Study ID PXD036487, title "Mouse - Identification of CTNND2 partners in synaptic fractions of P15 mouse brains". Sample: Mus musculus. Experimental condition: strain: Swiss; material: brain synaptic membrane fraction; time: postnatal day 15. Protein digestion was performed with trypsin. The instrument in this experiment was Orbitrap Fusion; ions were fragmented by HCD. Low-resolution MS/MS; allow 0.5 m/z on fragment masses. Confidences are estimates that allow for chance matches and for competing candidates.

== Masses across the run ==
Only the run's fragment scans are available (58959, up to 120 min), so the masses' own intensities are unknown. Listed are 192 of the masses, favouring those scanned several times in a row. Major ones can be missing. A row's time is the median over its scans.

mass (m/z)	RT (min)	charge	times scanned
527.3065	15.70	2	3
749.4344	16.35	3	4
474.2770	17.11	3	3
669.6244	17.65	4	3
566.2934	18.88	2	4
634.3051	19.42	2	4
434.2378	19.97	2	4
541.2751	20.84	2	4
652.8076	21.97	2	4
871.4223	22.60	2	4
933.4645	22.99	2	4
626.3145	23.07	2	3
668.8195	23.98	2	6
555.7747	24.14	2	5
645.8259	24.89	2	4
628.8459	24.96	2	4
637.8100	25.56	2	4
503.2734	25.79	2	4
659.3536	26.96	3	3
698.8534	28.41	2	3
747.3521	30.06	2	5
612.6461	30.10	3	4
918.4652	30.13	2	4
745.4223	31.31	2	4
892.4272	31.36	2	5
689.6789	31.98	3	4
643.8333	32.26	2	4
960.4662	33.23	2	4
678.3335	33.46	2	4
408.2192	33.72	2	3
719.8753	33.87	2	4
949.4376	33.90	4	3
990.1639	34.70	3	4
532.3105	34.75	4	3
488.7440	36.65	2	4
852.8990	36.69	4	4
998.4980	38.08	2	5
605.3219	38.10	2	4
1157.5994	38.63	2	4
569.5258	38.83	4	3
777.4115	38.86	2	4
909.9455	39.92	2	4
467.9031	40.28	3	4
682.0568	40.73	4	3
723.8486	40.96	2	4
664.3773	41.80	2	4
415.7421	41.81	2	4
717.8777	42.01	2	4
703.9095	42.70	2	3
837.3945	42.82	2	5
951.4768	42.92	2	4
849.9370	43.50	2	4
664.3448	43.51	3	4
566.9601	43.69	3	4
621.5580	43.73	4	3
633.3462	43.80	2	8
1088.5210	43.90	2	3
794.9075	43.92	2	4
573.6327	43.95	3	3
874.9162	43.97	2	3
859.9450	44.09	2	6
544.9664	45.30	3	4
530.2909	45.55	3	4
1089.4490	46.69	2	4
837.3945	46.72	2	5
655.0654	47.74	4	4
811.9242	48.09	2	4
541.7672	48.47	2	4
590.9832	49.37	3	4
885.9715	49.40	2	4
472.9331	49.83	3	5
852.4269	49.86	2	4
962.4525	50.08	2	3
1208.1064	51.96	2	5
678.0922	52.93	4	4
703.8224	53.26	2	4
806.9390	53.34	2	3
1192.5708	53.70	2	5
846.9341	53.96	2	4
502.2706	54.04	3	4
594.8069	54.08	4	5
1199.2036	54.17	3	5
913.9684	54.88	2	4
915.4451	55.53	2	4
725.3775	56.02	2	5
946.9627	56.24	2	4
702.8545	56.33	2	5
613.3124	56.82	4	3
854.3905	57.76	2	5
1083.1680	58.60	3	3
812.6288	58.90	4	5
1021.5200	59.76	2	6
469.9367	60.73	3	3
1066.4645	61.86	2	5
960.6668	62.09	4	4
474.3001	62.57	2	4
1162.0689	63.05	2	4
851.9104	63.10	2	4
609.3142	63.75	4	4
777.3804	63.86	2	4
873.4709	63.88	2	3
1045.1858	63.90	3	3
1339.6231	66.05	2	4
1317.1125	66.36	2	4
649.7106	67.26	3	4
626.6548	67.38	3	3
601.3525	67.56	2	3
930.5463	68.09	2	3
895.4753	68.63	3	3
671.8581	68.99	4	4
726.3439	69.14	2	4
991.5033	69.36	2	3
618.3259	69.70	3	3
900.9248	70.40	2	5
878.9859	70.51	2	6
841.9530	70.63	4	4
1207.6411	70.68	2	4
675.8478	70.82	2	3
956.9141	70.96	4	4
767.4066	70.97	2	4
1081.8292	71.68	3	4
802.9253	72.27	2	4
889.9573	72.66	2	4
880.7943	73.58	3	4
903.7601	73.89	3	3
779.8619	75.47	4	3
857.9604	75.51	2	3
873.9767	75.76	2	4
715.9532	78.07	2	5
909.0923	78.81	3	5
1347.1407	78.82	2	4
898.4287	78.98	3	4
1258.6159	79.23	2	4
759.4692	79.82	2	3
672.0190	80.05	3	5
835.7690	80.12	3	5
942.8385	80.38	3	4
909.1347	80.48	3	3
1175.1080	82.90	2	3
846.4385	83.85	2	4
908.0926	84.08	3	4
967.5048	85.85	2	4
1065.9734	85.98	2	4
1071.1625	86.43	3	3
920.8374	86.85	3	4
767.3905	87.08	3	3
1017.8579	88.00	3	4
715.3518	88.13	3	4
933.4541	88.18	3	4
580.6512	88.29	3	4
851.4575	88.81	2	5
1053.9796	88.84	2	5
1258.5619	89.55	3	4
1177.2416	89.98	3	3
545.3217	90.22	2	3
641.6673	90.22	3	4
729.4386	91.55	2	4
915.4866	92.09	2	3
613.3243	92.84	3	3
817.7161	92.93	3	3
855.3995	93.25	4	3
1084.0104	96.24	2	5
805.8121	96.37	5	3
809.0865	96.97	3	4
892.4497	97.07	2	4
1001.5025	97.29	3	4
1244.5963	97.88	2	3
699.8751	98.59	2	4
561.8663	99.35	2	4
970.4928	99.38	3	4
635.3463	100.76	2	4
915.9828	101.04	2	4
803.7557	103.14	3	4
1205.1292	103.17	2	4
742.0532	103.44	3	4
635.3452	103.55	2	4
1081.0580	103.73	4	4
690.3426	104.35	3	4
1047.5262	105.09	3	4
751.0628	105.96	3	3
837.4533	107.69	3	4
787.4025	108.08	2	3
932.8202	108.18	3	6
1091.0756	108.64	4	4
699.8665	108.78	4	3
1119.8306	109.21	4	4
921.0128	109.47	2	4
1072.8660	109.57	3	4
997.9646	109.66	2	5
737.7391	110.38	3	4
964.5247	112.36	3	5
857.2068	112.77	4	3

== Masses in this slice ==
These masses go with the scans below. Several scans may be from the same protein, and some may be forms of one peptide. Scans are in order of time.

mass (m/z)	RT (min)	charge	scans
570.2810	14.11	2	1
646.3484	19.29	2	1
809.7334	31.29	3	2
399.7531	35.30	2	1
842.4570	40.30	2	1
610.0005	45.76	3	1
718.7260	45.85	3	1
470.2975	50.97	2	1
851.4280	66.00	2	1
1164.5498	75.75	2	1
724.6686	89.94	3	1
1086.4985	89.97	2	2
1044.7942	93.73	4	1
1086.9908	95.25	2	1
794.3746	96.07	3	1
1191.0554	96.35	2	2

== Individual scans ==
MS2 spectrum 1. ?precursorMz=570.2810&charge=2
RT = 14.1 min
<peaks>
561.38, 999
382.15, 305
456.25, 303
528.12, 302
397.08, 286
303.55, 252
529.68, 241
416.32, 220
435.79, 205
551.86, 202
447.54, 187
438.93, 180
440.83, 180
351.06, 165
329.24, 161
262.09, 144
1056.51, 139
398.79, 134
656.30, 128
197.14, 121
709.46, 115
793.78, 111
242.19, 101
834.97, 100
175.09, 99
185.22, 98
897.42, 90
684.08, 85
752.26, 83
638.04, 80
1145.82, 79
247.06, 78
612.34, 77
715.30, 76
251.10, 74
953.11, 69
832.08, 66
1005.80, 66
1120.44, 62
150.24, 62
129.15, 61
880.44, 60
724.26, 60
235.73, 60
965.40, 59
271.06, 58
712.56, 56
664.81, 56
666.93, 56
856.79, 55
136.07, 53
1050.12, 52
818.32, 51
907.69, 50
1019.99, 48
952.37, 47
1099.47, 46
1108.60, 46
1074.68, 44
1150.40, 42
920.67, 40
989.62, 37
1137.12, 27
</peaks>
Peak assignments: [(175.09, "y1 +R"), (262.09, "y2 +S"), (528.12, "y4 +EH"), (656.30, "y5 +K"), (397.08, "y6^2 +H"), (880.44, "y7 +S"), (440.83, "y7^2"), (612.34, "b6"), (965.40, "b9 +EHS"), (382.15, "y3-17"), (242.19, "b3-18"), (724.26, "b7-17"), (561.38, "prec-18^2")]
Assignment: STASHKEHSR (prob. 0.99)
Source protein: FERM domain-containing protein 4A (Frmd4a, Q8BIE6)

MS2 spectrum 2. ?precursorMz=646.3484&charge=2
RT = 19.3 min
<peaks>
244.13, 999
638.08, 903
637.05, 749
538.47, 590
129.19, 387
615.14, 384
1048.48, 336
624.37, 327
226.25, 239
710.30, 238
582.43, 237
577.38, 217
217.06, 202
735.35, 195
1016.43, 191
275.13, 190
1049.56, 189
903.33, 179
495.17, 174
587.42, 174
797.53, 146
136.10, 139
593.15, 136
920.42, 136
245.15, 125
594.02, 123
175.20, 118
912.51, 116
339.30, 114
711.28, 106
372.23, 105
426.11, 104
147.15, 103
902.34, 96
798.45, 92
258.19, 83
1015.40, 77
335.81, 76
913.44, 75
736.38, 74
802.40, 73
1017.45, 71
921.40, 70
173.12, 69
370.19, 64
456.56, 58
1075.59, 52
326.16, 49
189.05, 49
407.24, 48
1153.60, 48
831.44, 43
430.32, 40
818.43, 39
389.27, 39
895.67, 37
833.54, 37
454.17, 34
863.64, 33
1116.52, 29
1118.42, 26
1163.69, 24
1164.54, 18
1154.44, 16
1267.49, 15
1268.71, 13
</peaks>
Peak assignments: [(147.15, "y1 +K"), (244.13, "y2 +P"), (372.23, "y3 +K"), (582.43, "y5 +PL"), (797.53, "y7 +KS"), (912.51, "y8 +D"), (1075.59, "y9 +Y"), (538.47, "y9^2"), (217.06, "b2 +TD"), (495.17, "b4 +YD"), (710.30, "b6 +KS"), (920.42, "b8 +PL"), (1048.48, "b9 +K"), (129.19, "y1-18"), (326.16, "y6-18^2"), (902.34, "b8-18"), (903.33, "b8-17"), (189.05, "a2"), (637.05, "prec-18^2"), (136.10, "immonium Y"), (711.28, "b6 13C"), (798.45, "y7 13C"), (913.44, "y8 13C"), (921.40, "b8 13C"), (1049.56, "b9 13C")]
Assignment: TDYDKSPLKPK (prob. 0.99)
Source protein: FERM domain-containing protein 4A (Frmd4a, Q8BIE6)

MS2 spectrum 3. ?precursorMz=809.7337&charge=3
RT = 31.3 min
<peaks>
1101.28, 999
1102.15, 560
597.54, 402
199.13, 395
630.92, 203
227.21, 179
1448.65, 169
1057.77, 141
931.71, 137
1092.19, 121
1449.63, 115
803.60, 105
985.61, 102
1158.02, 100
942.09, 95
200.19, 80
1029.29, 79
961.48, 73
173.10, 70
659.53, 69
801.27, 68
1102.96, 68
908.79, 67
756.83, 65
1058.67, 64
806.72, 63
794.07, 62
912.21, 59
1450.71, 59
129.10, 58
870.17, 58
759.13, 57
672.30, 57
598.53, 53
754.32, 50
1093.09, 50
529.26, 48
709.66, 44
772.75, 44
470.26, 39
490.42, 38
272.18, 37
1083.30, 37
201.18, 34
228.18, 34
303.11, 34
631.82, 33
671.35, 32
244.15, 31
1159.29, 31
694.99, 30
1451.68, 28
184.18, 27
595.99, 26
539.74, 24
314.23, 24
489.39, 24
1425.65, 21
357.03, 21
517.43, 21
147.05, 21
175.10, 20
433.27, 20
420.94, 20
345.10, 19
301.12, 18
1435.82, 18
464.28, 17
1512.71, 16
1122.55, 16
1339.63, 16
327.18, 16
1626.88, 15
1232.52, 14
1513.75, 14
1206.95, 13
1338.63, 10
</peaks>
Peak assignments: [(147.05, "y1 +K"), (433.27, "y4 +SAK"), (597.54, "y11^2"), (1338.63, "y13 +GS"), (1425.65, "y14 +S"), (1512.71, "y15 +S"), (756.83, "y15^2"), (870.17, "y17^2 +LL"), (942.09, "y19^2 +GS"), (985.61, "y20^2 +S"), (1029.29, "y21^2 +S"), (1057.77, "y22^2 +G"), (1101.28, "y23^2 +S"), (1158.02, "y24^2 +I"), (227.21, "b2 +II"), (314.23, "b3 +S"), (129.10, "y1-18"), (1092.19, "y23-18^2"), (671.35, "b8-18"), (199.13, "a2"), (1513.75, "y15 13C")]
Assignment: IISGSSGSLLSSGSQESDSSQSAKK (prob. 0.99)
Source protein: FERM domain-containing protein 4A (Frmd4a, Q8BIE6)

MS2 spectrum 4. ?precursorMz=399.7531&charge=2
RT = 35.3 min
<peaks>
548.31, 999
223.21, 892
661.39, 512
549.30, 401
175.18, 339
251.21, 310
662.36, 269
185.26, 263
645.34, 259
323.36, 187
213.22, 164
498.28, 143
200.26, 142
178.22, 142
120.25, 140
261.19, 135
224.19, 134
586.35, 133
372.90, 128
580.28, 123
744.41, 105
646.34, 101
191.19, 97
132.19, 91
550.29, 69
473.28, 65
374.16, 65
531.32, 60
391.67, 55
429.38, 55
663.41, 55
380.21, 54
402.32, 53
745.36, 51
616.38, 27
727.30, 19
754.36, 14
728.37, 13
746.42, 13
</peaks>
Peak assignments: -
Assignment: none found

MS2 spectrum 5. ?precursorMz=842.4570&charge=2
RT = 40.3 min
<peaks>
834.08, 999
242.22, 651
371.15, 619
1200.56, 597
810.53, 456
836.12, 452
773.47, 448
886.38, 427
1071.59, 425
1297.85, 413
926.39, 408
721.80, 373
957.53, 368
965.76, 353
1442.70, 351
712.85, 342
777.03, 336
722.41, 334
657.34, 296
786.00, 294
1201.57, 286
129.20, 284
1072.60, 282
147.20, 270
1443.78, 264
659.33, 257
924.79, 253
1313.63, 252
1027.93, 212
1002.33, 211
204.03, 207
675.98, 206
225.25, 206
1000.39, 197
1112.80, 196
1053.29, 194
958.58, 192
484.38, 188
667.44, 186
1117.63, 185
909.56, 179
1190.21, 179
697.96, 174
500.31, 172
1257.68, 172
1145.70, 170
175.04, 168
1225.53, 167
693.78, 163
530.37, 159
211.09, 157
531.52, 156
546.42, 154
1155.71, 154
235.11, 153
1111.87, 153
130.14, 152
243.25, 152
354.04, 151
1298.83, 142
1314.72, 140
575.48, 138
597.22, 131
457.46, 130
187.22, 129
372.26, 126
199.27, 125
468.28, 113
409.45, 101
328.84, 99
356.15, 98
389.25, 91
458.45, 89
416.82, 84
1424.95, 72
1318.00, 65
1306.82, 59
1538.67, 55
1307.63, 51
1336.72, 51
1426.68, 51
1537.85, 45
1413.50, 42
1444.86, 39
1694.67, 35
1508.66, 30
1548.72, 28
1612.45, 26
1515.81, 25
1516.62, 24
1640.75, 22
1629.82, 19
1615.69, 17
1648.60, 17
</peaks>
Peak assignments: [(147.20, "y1 +K"), (530.37, "y4 +NRI"), (659.33, "y5 +E"), (773.47, "y6 +N"), (886.38, "y7 +I"), (957.53, "y8 +A"), (1071.59, "y9 +N"), (1200.56, "y10 +E"), (1313.63, "y11 +I"), (657.34, "y11^2"), (1442.70, "y12 +E"), (721.80, "y12^2"), (786.00, "y13^2 +Q"), (242.22, "b2 +LQ"), (371.15, "b3 +E"), (484.38, "b4 +I"), (1537.85, "b13"), (129.20, "y1-18"), (225.25, "b2-17"), (354.04, "b3-17"), (712.85, "b12^2 or y12-18^2"), (372.26, "b3 13C"), (958.58, "y8 13C"), (1072.60, "y9 13C"), (1201.57, "y10 13C"), (1314.72, "y11 13C"), (1443.78, "y12 13C")]
Assignment: LQEIENAINENRIK (prob. 0.99)
Source protein: FERM domain-containing protein 4A (Frmd4a, Q8BIE6)

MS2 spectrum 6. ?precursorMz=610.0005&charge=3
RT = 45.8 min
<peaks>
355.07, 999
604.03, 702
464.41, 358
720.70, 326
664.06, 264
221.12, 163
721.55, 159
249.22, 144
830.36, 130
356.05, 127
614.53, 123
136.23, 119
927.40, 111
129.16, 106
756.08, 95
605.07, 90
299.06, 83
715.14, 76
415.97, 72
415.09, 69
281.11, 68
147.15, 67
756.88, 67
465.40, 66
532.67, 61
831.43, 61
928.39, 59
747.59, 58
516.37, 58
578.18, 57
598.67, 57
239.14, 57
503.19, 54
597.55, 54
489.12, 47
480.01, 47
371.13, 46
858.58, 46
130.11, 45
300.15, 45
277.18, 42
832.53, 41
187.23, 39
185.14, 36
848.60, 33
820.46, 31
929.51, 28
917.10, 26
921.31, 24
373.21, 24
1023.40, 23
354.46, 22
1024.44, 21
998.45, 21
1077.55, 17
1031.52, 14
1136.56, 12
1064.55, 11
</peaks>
Peak assignments: -
Assignment: unassigned

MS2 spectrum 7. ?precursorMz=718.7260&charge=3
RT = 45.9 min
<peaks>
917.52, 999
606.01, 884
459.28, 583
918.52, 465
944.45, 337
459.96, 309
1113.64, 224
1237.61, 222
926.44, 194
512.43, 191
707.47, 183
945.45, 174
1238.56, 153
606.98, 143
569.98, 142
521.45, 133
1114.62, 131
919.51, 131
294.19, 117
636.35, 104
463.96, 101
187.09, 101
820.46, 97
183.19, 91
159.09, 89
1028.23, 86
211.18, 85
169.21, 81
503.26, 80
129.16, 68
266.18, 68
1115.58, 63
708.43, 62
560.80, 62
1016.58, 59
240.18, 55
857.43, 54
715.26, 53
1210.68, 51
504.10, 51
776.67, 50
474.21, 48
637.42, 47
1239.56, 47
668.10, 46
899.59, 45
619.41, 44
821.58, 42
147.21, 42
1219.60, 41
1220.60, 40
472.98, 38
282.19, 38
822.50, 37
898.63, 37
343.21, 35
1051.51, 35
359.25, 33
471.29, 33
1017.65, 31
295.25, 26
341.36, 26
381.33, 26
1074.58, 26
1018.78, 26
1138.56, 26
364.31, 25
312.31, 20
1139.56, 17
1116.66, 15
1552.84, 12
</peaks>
Peak assignments: [(147.21, "y1 +K"), (636.35, "y6"), (707.47, "y7 +A"), (820.46, "y8 +L"), (917.52, "y9 +P"), (459.28, "y9^2"), (1016.58, "y10 +V"), (1113.64, "y11 +P"), (1210.68, "y12 +P"), (606.01, "y12^2"), (1552.84, "y16"), (898.63, "y18^2 +DK"), (1028.23, "y21^2 +SAT"), (187.09, "b2 +VS"), (359.25, "b4 +AT"), (474.21, "b5 +D"), (857.43, "b9"), (944.45, "b10 +S"), (521.45, "b11^2 +P"), (1138.56, "b12 +P"), (569.98, "b12^2"), (1237.61, "b13 +V"), (668.10, "b14^2 +P"), (129.16, "y1-18"), (343.21, "y3-18"), (899.59, "y9-18"), (240.18, "b3-18"), (926.44, "b10-18"), (463.96, "b10-18^2"), (512.43, "b11-18^2"), (560.80, "b12-18^2"), (1219.60, "b13-18"), (159.09, "a2"), (637.42, "y6 13C"), (708.43, "y7 13C"), (821.58, "y8 13C"), (918.52, "y9 13C"), (945.45, "b10 13C"), (1017.65, "y10 13C"), (1114.62, "y11 13C"), (1139.56, "b12 13C"), (1238.56, "b13 13C")]
Assignment: VSATDKPASSPPVPLASTSTLK (prob. 0.99)
Source protein: Protein EVI2A (Evi2a, P20934)

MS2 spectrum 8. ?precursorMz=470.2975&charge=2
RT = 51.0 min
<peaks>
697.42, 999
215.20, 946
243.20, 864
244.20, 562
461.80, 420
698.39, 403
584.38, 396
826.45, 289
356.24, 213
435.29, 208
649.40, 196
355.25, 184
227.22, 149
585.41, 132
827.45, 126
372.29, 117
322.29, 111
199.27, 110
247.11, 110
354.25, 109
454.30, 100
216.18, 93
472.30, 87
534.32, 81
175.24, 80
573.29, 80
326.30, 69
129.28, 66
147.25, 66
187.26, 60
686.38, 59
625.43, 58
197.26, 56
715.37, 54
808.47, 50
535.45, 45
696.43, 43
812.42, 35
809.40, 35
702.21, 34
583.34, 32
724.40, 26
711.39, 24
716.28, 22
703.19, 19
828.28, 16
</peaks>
Peak assignments: [(147.25, "y1 +K"), (372.29, "y3 +QP"), (584.38, "y5 +LV"), (697.42, "y6 +L"), (826.45, "y7 +E"), (243.20, "b2 +LE"), (356.24, "b3 +L"), (696.43, "b6 +LVQ"), (227.22, "y2-17"), (354.25, "y3-18"), (355.25, "y3-17"), (454.30, "y4-17"), (808.47, "y7-18"), (215.20, "a2"), (585.41, "y5 13C"), (698.39, "y6 13C"), (827.45, "y7 13C")]
Assignment: LELLVQPK (prob. 0.99)
Source protein: FERM domain-containing protein 4A (Frmd4a, Q8BIE6) (or a close relative)

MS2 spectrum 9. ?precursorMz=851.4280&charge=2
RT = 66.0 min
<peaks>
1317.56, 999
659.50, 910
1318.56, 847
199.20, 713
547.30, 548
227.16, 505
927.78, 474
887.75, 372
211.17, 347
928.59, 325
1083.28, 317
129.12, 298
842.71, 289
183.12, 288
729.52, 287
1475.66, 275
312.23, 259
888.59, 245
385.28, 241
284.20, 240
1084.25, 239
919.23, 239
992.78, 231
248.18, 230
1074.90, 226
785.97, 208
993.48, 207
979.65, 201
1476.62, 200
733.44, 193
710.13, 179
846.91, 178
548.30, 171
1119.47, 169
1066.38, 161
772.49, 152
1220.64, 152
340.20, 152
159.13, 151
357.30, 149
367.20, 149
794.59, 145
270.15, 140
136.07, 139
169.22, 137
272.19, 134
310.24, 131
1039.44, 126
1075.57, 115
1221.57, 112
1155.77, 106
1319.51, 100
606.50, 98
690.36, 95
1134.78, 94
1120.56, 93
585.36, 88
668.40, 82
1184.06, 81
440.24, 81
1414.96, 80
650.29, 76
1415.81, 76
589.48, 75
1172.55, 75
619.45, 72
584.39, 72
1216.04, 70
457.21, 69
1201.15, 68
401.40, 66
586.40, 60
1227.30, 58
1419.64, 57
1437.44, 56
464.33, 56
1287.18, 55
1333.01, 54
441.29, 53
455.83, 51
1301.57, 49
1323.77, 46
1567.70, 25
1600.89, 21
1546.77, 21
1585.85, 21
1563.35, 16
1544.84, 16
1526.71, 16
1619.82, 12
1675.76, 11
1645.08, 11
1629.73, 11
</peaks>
Peak assignments: [(248.18, "y2 +TK"), (547.30, "y5 +PAM"), (733.44, "y6 +W"), (1119.47, "y9 +EEQ"), (1220.64, "y10 +T"), (1317.56, "y11 +P"), (659.50, "y11^2"), (710.13, "y12^2 +T"), (1475.66, "y13 +G"), (227.16, "b2 +LL"), (284.20, "b3 +G"), (385.28, "b4 +T"), (1323.77, "b12"), (129.12, "y1-18"), (650.29, "y11-18^2"), (729.52, "y13-18^2"), (785.97, "y14-18^2"), (367.20, "b4-18"), (464.33, "b5-18"), (199.20, "a2"), (357.30, "a4"), (842.71, "prec-18^2"), (159.13, "immonium W"), (548.30, "y5 13C"), (1120.56, "y9 13C"), (1221.57, "y10 13C"), (1318.56, "y11 13C"), (1476.62, "y13 13C")]
Assignment: LLGTPTEEQWPAMTK (prob. 0.99)
Source protein: Cyclin-dependent kinase 5 (Cdk5, P49615)

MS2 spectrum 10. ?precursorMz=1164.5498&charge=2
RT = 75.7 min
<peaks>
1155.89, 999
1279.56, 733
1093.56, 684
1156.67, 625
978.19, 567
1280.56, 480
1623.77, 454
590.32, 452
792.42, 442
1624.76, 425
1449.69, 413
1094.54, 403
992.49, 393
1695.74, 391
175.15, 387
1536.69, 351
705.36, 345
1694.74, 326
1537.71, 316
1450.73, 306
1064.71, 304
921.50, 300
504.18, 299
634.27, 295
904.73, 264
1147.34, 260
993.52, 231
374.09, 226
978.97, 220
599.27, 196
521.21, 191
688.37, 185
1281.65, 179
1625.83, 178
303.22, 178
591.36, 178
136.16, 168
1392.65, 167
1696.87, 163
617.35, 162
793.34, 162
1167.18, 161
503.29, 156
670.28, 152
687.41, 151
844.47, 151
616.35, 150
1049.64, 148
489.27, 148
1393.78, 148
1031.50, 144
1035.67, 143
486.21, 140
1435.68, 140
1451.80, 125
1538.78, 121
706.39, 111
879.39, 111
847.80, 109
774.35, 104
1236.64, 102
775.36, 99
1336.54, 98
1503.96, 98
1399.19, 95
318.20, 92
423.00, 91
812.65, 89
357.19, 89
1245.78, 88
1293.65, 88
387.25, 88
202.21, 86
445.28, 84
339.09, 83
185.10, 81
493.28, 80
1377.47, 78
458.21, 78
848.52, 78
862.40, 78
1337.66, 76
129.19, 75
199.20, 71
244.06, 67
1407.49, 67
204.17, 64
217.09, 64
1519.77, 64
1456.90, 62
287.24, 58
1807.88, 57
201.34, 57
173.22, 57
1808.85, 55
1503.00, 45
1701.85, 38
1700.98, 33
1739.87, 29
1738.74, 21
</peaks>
Peak assignments: [(175.15, "y1 +R"), (303.22, "y2 +K"), (489.27, "y3 +W"), (590.32, "y4 +T"), (792.42, "y6 +SD"), (921.50, "y7 +E"), (992.49, "y8 +A"), (1093.56, "y9 +T"), (1279.56, "y10 +W"), (1392.65, "y11 +L"), (1449.69, "y12 +G"), (1536.69, "y13 +S"), (1623.77, "y14 +S"), (812.65, "y14^2"), (1694.74, "y15 +A"), (1807.88, "y16 +L"), (904.73, "y16^2"), (978.19, "y17^2 +F"), (1035.67, "y18^2 +D"), (202.21, "b2 +SN"), (374.09, "b4 +GD"), (521.21, "b5 +F"), (634.27, "b6 +L"), (879.39, "b9 +ASS"), (1336.54, "b13"), (1738.74, "b17"), (185.10, "b2-17"), (357.19, "b4-17"), (503.29, "b5-18"), (504.18, "b5-17"), (616.35, "b6-18"), (617.35, "b6-17"), (862.40, "b9-17"), (1031.50, "b11-18"), (493.28, "a5"), (687.41, "y5-18 or b7-18"), (688.37, "y5-17 or b7-17"), (705.36, "y5 or b7"), (774.35, "b8-18 or y6-18"), (1155.89, "prec-18^2"), (591.36, "y4 13C"), (793.34, "y6 13C"), (993.52, "y8 13C"), (1094.54, "y9 13C"), (1280.56, "y10 13C"), (1337.66, "b13 13C"), (1393.78, "y11 13C"), (1450.73, "y12 13C"), (1537.71, "y13 13C"), (1624.76, "y14 13C"), (1695.74, "y15 13C"), (1808.85, "y16 13C")]
Assignment: SNGDFLASSGLWTAESDTWKR (prob. 0.99)
Source protein: Protein EVI2A (Evi2a, P20934)

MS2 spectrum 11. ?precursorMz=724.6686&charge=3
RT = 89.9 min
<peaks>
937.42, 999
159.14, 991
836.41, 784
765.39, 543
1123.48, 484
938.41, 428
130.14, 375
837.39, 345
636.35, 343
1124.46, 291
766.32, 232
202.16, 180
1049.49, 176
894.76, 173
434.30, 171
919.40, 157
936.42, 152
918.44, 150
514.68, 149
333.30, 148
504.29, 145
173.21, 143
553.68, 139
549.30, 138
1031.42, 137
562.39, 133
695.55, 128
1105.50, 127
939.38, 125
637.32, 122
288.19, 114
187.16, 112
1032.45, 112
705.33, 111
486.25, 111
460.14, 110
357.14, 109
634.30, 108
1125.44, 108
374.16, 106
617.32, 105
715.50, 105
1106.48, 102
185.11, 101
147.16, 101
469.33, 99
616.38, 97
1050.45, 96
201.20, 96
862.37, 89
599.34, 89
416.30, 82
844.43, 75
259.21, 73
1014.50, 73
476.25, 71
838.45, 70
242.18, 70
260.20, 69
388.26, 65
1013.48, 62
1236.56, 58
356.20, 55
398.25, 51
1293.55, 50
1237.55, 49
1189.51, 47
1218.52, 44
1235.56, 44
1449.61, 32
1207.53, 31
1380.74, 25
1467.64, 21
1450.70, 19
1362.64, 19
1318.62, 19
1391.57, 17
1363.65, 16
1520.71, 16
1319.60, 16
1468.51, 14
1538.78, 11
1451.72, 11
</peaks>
Against scan 10, the neutral mass is about 156.10 Da lighter. Shared peaks include that scan's b2, b4 and b6. Moved by the same mass: that scan's y2 to 147.16 (y1 here), y3 to 333.30 (y2 here), y4 to 434.30 (y3 here), y6 to 636.35 (y5 here), y7 to 765.39 (y6 here).
Peak assignments: [(147.16, "y1 +K"), (333.30, "y2 +W"), (434.30, "y3 +T"), (549.30, "y4 +D"), (636.35, "y5 +S"), (765.39, "y6 +E"), (836.41, "y7 +A"), (937.42, "y8 +T"), (1123.48, "y9 +W"), (562.39, "y9^2"), (1236.56, "y10 +L"), (1293.55, "y11 +G"), (1380.74, "y12 +S"), (1467.64, "y13 +S"), (1538.78, "y14 +A"), (202.16, "b2 +SN"), (259.21, "b3 +G"), (374.16, "b4 +D"), (634.30, "b6 +FL"), (705.33, "b7 +A"), (936.42, "b10 +SSG"), (1049.49, "b11 +L"), (1235.56, "b12 +W"), (1013.48, "b19^2"), (416.30, "y3-18"), (1105.50, "y9-18"), (1449.61, "y13-18"), (185.11, "b2-17"), (242.18, "b3-17"), (356.20, "b4-18"), (357.14, "b4-17"), (504.29, "b5-17"), (616.38, "b6-18"), (617.32, "b6-17"), (862.37, "b9-17"), (918.44, "b10-18"), (695.55, "b14-18^2"), (130.14, "y1-17 or b3^2"), (919.40, "y8-18 or b10-17"), (159.14, "immonium W"), (637.32, "y5 13C"), (766.32, "y6 13C"), (837.39, "y7 13C"), (938.41, "y8 13C"), (1050.45, "b11 13C"), (1124.46, "y9 13C"), (1237.55, "y10 13C"), (1450.70, "y13-18 13C"), (1468.51, "y13 13C")]
Assignment: SNGDFLASSGLWTAESDTWK (prob. 0.99)
Source protein: Protein EVI2A (Evi2a, P20934)

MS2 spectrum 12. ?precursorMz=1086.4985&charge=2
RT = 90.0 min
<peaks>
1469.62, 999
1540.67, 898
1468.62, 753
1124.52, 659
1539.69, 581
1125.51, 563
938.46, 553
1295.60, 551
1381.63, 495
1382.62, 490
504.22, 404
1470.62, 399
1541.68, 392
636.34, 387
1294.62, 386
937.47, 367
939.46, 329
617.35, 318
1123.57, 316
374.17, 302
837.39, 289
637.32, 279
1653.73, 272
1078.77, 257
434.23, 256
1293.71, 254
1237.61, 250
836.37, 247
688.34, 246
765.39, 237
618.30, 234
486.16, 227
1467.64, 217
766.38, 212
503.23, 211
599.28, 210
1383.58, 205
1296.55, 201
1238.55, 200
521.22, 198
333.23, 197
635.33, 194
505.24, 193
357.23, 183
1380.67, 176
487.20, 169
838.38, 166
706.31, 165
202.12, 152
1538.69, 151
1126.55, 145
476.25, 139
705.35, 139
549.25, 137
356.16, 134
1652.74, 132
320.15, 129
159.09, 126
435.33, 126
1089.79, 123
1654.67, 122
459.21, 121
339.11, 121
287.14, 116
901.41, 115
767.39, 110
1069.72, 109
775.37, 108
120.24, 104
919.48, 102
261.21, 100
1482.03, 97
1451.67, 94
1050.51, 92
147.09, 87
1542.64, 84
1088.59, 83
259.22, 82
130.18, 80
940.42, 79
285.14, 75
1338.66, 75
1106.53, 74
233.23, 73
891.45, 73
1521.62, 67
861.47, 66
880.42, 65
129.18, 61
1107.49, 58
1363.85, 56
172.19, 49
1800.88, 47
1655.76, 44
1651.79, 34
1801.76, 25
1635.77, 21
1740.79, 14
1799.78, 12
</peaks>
The same neutral mass as scan 11, at another charge and at about the same time. The peaks in common include that scan's y6, y7, y8, y9, y11, y12, y13 and y14.
Peak assignments: [(147.09, "y1 +K"), (333.23, "y2 +W"), (434.23, "y3 +T"), (549.25, "y4 +D"), (636.34, "y5 +S"), (765.39, "y6 +E"), (836.37, "y7 +A"), (937.47, "y8 +T"), (1123.57, "y9 +W"), (1293.71, "y11 +GL"), (1380.67, "y12 +S"), (1467.64, "y13 +S"), (1538.69, "y14 +A"), (1651.79, "y15 +L"), (202.12, "b2 +SN"), (259.22, "b3 +G"), (374.17, "b4 +D"), (521.22, "b5 +F"), (705.35, "b7 +LA"), (129.18, "y1-18"), (1106.53, "y9-17"), (1521.62, "y14-17"), (356.16, "b4-18"), (357.23, "b4-17"), (503.23, "b5-18"), (504.22, "b5-17"), (617.35, "b6-17"), (688.34, "b7-17"), (775.37, "b8-17"), (861.47, "b9-18"), (919.48, "y8-18 or b10-17"), (120.24, "immonium F"), (159.09, "immonium W"), (1107.49, "y9-17 13C")]
Assignment: SNGDFLASSGLWTAESDTWK (prob. 0.99)
Source protein: Protein EVI2A (Evi2a, P20934)

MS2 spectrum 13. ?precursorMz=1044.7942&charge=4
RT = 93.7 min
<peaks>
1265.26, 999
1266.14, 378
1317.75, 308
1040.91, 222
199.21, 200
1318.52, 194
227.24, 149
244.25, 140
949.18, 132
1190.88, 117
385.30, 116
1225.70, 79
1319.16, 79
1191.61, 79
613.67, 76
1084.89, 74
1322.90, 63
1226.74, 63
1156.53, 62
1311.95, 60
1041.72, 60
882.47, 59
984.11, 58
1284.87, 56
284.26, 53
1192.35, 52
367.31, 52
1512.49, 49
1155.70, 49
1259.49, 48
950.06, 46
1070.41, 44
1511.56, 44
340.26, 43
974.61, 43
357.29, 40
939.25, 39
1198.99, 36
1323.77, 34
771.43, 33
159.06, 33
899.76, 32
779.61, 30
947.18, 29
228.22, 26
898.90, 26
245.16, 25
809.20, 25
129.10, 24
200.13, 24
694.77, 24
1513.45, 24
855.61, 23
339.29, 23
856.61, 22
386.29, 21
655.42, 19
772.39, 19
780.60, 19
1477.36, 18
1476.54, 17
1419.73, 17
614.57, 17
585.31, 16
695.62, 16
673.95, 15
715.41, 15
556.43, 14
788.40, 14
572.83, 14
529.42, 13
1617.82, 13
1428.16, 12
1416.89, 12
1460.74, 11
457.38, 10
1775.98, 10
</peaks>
Against scan 9, this peptide measures about 2474.31 Da heavier. The peaks in common include scan 9's b2, b3 and b4.
Peak assignments: [(244.25, "y2 +PK"), (556.43, "y5 +NVV"), (655.42, "y6 +V"), (855.61, "y8 +SL"), (1225.70, "y12"), (809.20, "y15^2 +PMY"), (939.25, "y17^2 +PY"), (1084.89, "y19^2 +YK"), (1190.88, "y21^2 +PD"), (1511.56, "y27^2"), (1317.75, "y35^3"), (227.24, "b2 +LL"), (284.26, "b3 +G"), (385.30, "b4 +T"), (1155.70, "b10"), (129.10, "y1-18"), (367.31, "b4-18"), (199.21, "a2"), (159.06, "immonium W"), (386.29, "b4 13C"), (1226.74, "y12 13C")]
Assignment: LLGTPTEEQWPAMTKLPDYKPYPMYPATTSLVNVVPK (prob. 0.99)
Source protein: Cyclin-dependent kinase 5 (Cdk5, P49615)

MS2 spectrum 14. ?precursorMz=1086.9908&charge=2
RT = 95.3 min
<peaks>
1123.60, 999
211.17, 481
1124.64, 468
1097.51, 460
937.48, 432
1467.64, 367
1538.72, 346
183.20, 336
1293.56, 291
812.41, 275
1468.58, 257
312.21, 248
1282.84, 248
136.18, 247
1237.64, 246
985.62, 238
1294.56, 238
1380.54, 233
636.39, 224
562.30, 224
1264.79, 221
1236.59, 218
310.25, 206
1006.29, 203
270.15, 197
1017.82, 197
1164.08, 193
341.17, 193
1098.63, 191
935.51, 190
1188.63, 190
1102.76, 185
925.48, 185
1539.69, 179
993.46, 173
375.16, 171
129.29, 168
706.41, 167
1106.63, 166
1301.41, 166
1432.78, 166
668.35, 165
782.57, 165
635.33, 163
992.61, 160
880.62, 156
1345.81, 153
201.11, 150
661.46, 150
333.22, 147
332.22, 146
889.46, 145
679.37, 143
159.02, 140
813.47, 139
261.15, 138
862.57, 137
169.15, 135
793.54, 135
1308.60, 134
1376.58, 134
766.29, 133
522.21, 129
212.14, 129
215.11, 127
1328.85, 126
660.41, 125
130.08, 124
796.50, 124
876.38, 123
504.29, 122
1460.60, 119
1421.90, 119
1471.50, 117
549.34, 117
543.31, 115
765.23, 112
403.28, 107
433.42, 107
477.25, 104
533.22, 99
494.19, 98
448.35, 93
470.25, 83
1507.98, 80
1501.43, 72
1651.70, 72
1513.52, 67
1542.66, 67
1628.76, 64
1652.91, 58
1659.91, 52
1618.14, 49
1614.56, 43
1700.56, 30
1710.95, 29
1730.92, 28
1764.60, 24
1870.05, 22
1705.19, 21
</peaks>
Relative to scan 11, the neutral mass is about 0.98 Da heavier. Recurring here: scan 11's y4, y5, y6, y9, y11, y12, y13 and y14.
Peak assignments: [(333.22, "y2 +WK"), (549.34, "y4 +DT"), (636.39, "y5 +S"), (765.23, "y6 +E"), (1123.60, "y9 +WTA"), (1293.56, "y11 +GL"), (1380.54, "y12 +S"), (1467.64, "y13 +S"), (1538.72, "y14 +A"), (1651.70, "y15 +L"), (375.16, "b4"), (522.21, "b5 +F"), (635.33, "b6 +L"), (706.41, "b7 +A"), (793.54, "b8 +S"), (880.62, "b9 +S"), (504.29, "b5-18"), (494.19, "a5"), (937.48, "y8 or b10"), (1236.59, "y10 or b12"), (159.02, "immonium W"), (1124.64, "y9 13C"), (1294.56, "y11 13C"), (1468.58, "y13 13C"), (1539.69, "y14 13C")]
Assignment: SN[+0.9840]GDFLASSGLWTAESDTWK (prob. 0.95)
Source protein: Protein EVI2A (Evi2a, P20934)

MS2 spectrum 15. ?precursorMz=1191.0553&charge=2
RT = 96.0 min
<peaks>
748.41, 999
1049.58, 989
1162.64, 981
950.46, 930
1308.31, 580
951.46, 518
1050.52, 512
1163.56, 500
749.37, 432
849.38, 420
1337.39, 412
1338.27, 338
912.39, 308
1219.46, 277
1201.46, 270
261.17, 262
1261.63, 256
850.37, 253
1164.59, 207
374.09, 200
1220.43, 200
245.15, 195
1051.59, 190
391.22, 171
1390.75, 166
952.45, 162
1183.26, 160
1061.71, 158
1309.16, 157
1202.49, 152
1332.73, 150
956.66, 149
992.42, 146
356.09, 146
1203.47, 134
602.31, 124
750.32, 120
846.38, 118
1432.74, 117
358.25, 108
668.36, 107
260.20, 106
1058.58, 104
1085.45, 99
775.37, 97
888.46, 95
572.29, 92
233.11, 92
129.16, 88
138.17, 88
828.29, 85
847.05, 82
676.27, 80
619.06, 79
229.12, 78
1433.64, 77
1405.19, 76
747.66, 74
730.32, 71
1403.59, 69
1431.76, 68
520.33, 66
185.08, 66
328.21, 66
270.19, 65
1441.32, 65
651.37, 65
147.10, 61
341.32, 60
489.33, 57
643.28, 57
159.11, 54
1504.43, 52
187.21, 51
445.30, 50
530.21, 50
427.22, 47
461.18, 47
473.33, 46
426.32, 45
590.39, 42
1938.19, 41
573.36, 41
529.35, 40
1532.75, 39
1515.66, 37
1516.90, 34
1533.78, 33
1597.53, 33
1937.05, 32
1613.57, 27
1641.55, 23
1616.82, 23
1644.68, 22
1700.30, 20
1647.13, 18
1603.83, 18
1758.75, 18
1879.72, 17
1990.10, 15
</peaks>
Peak assignments: [(147.10, "y1 +K"), (260.20, "y2 +L"), (391.22, "y3 +M"), (520.33, "y4 +E"), (651.37, "y5 +M"), (748.41, "y6 +P"), (849.38, "y7 +T"), (950.46, "y8 +T"), (1049.58, "y9 +V"), (1162.64, "y10 +I"), (1261.63, "y11 +V"), (461.18, "b4"), (992.42, "b11"), (1219.46, "b13 +QV"), (1431.76, "b15 +IV"), (1532.75, "b16 +T"), (129.16, "y1-18"), (730.32, "y6-18"), (1201.46, "b13-18"), (1515.66, "b16-17"), (1616.82, "b17-17"), (1403.59, "a15"), (850.37, "y7 13C"), (951.46, "y8 13C"), (1050.52, "y9 13C"), (1163.56, "y10 13C"), (1220.43, "b13 13C"), (1533.78, "b16 13C")]
Assignment: EM[+15.9949]LAGCGAGT[-18.0106]CQVIVTTPMEMLK (prob. 0.55); alternatively E[-18.0106]M[+15.9949]LAGCGAGTCQVIVTTPMEMLK (prob. 0.30)
The doubt is over which residue is modified.
Source protein: Mitochondrial glutamate carrier 1 (Slc25a22, Q9D6M3), if the peptide is right

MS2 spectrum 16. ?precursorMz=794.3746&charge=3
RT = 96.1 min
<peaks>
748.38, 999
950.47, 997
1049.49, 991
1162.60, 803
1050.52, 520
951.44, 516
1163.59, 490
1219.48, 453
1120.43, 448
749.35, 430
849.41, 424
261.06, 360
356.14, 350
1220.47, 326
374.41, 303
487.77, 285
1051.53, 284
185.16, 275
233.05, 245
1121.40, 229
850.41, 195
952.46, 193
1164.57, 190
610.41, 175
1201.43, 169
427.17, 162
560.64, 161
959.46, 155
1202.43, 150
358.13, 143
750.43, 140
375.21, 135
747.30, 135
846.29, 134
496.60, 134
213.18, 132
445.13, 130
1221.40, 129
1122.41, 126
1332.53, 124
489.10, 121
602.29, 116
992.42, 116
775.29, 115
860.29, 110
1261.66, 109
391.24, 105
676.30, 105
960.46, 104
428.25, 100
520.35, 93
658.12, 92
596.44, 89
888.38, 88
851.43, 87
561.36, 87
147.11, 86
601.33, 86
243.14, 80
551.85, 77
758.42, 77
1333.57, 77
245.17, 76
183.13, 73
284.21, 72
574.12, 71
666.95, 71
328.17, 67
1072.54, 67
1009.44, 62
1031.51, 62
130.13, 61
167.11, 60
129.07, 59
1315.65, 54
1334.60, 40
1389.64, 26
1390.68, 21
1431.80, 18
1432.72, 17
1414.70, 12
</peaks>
Peak assignments: [(147.11, "y1 +K"), (391.24, "y3 +ML"), (520.35, "y4 +E"), (748.38, "y6 +PM"), (849.41, "y7 +T"), (950.47, "y8 +T"), (1049.49, "y9 +V"), (1162.60, "y10 +I"), (1261.66, "y11 +V"), (1389.64, "y12 +Q"), (747.30, "y13^2 +C"), (992.42, "b11"), (496.60, "b11^2"), (1120.43, "b12 +Q"), (560.64, "b12^2"), (1219.48, "b13 +V"), (610.41, "b13^2"), (1332.53, "b14 +I"), (666.95, "b14^2"), (1431.80, "b15 +V"), (129.07, "y1-18"), (130.13, "y1-17"), (243.14, "y2-17"), (1031.51, "y9-18"), (487.77, "b11-18^2"), (551.85, "b12-18^2"), (1201.43, "b13-18"), (601.33, "b13-18^2"), (1414.70, "b15-17"), (850.41, "y7 13C"), (951.44, "y8 13C"), (1050.52, "y9 13C"), (1121.40, "b12 13C"), (1163.59, "y10 13C"), (1202.43, "b13-18 13C"), (1220.47, "b13 13C"), (1333.57, "b14 13C"), (1390.68, "y12 13C"), (1432.72, "b15 13C")]
Assignment: EM[+15.9949]LAGCGAGT[-18.0106]CQVIVTTPMEMLK (prob. 0.70); alternatively E[-18.0106]M[+15.9949]LAGCGAGTCQVIVTTPMEMLK (prob. 0.15)
The doubt is over which residue is modified.
Source protein: Mitochondrial glutamate carrier 1 (Slc25a22, Q9D6M3)

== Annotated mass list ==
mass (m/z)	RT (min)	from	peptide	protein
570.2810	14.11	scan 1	STASHKEHSR	Frmd4a
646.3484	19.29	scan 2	TDYDKSPLKPK	Frmd4a
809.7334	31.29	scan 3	IISGSSGSLLSSGSQESDSSQSAKK	Frmd4a
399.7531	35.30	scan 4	not assigned	-
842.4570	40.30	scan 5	LQEIENAINENRIK	Frmd4a
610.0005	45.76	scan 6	not assigned	-
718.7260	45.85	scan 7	VSATDKPASSPPVPLASTSTLK	Evi2a
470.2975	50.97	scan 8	LELLVQPK	Frmd4a (or a close relative)
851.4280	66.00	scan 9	LLGTPTEEQWPAMTK	Cdk5
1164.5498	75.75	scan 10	SNGDFLASSGLWTAESDTWKR	Evi2a
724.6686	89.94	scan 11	SNGDFLASSGLWTAESDTWK	Evi2a
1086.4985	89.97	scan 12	SNGDFLASSGLWTAESDTWK	Evi2a
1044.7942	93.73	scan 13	LLGTPTEEQWPAMTKLPDYKPYPMYPATTSLVNVVPK	Cdk5
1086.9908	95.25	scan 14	SN[+0.9840]GDFLASSGLWTAESDTWK	Evi2a
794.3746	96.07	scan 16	EM[+15.9949]LAGCGAGT[-18.0106]CQVIVTTPMEMLK (site uncertain)	Slc25a22
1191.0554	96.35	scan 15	EM[+15.9949]LAGCGAGT[-18.0106]CQVIVTTPMEMLK (uncertain)	Slc25a22, if the peptide is right

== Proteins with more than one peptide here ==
- Scans 1, 2, 3, 5 and 8: 5 peptides of FERM domain-containing protein 4A (Frmd4a, Q8BIE6). These scans cover residues 17-24, 346-370, 492-505, 585-595 and 916-925 of its 1020 residues. 1 of the peptides could also come from a close relative.
- Scans 7, 10, 11, 12 and 14: 3 peptides of Protein EVI2A (Evi2a, P20934). These scans cover residues 68-89 and 170-190 of its 223 residues.
- Scans 9 and 13: 2 peptides of Cyclin-dependent kinase 5 (Cdk5, P49615). These scans cover residues 218-254 of its 292 residues.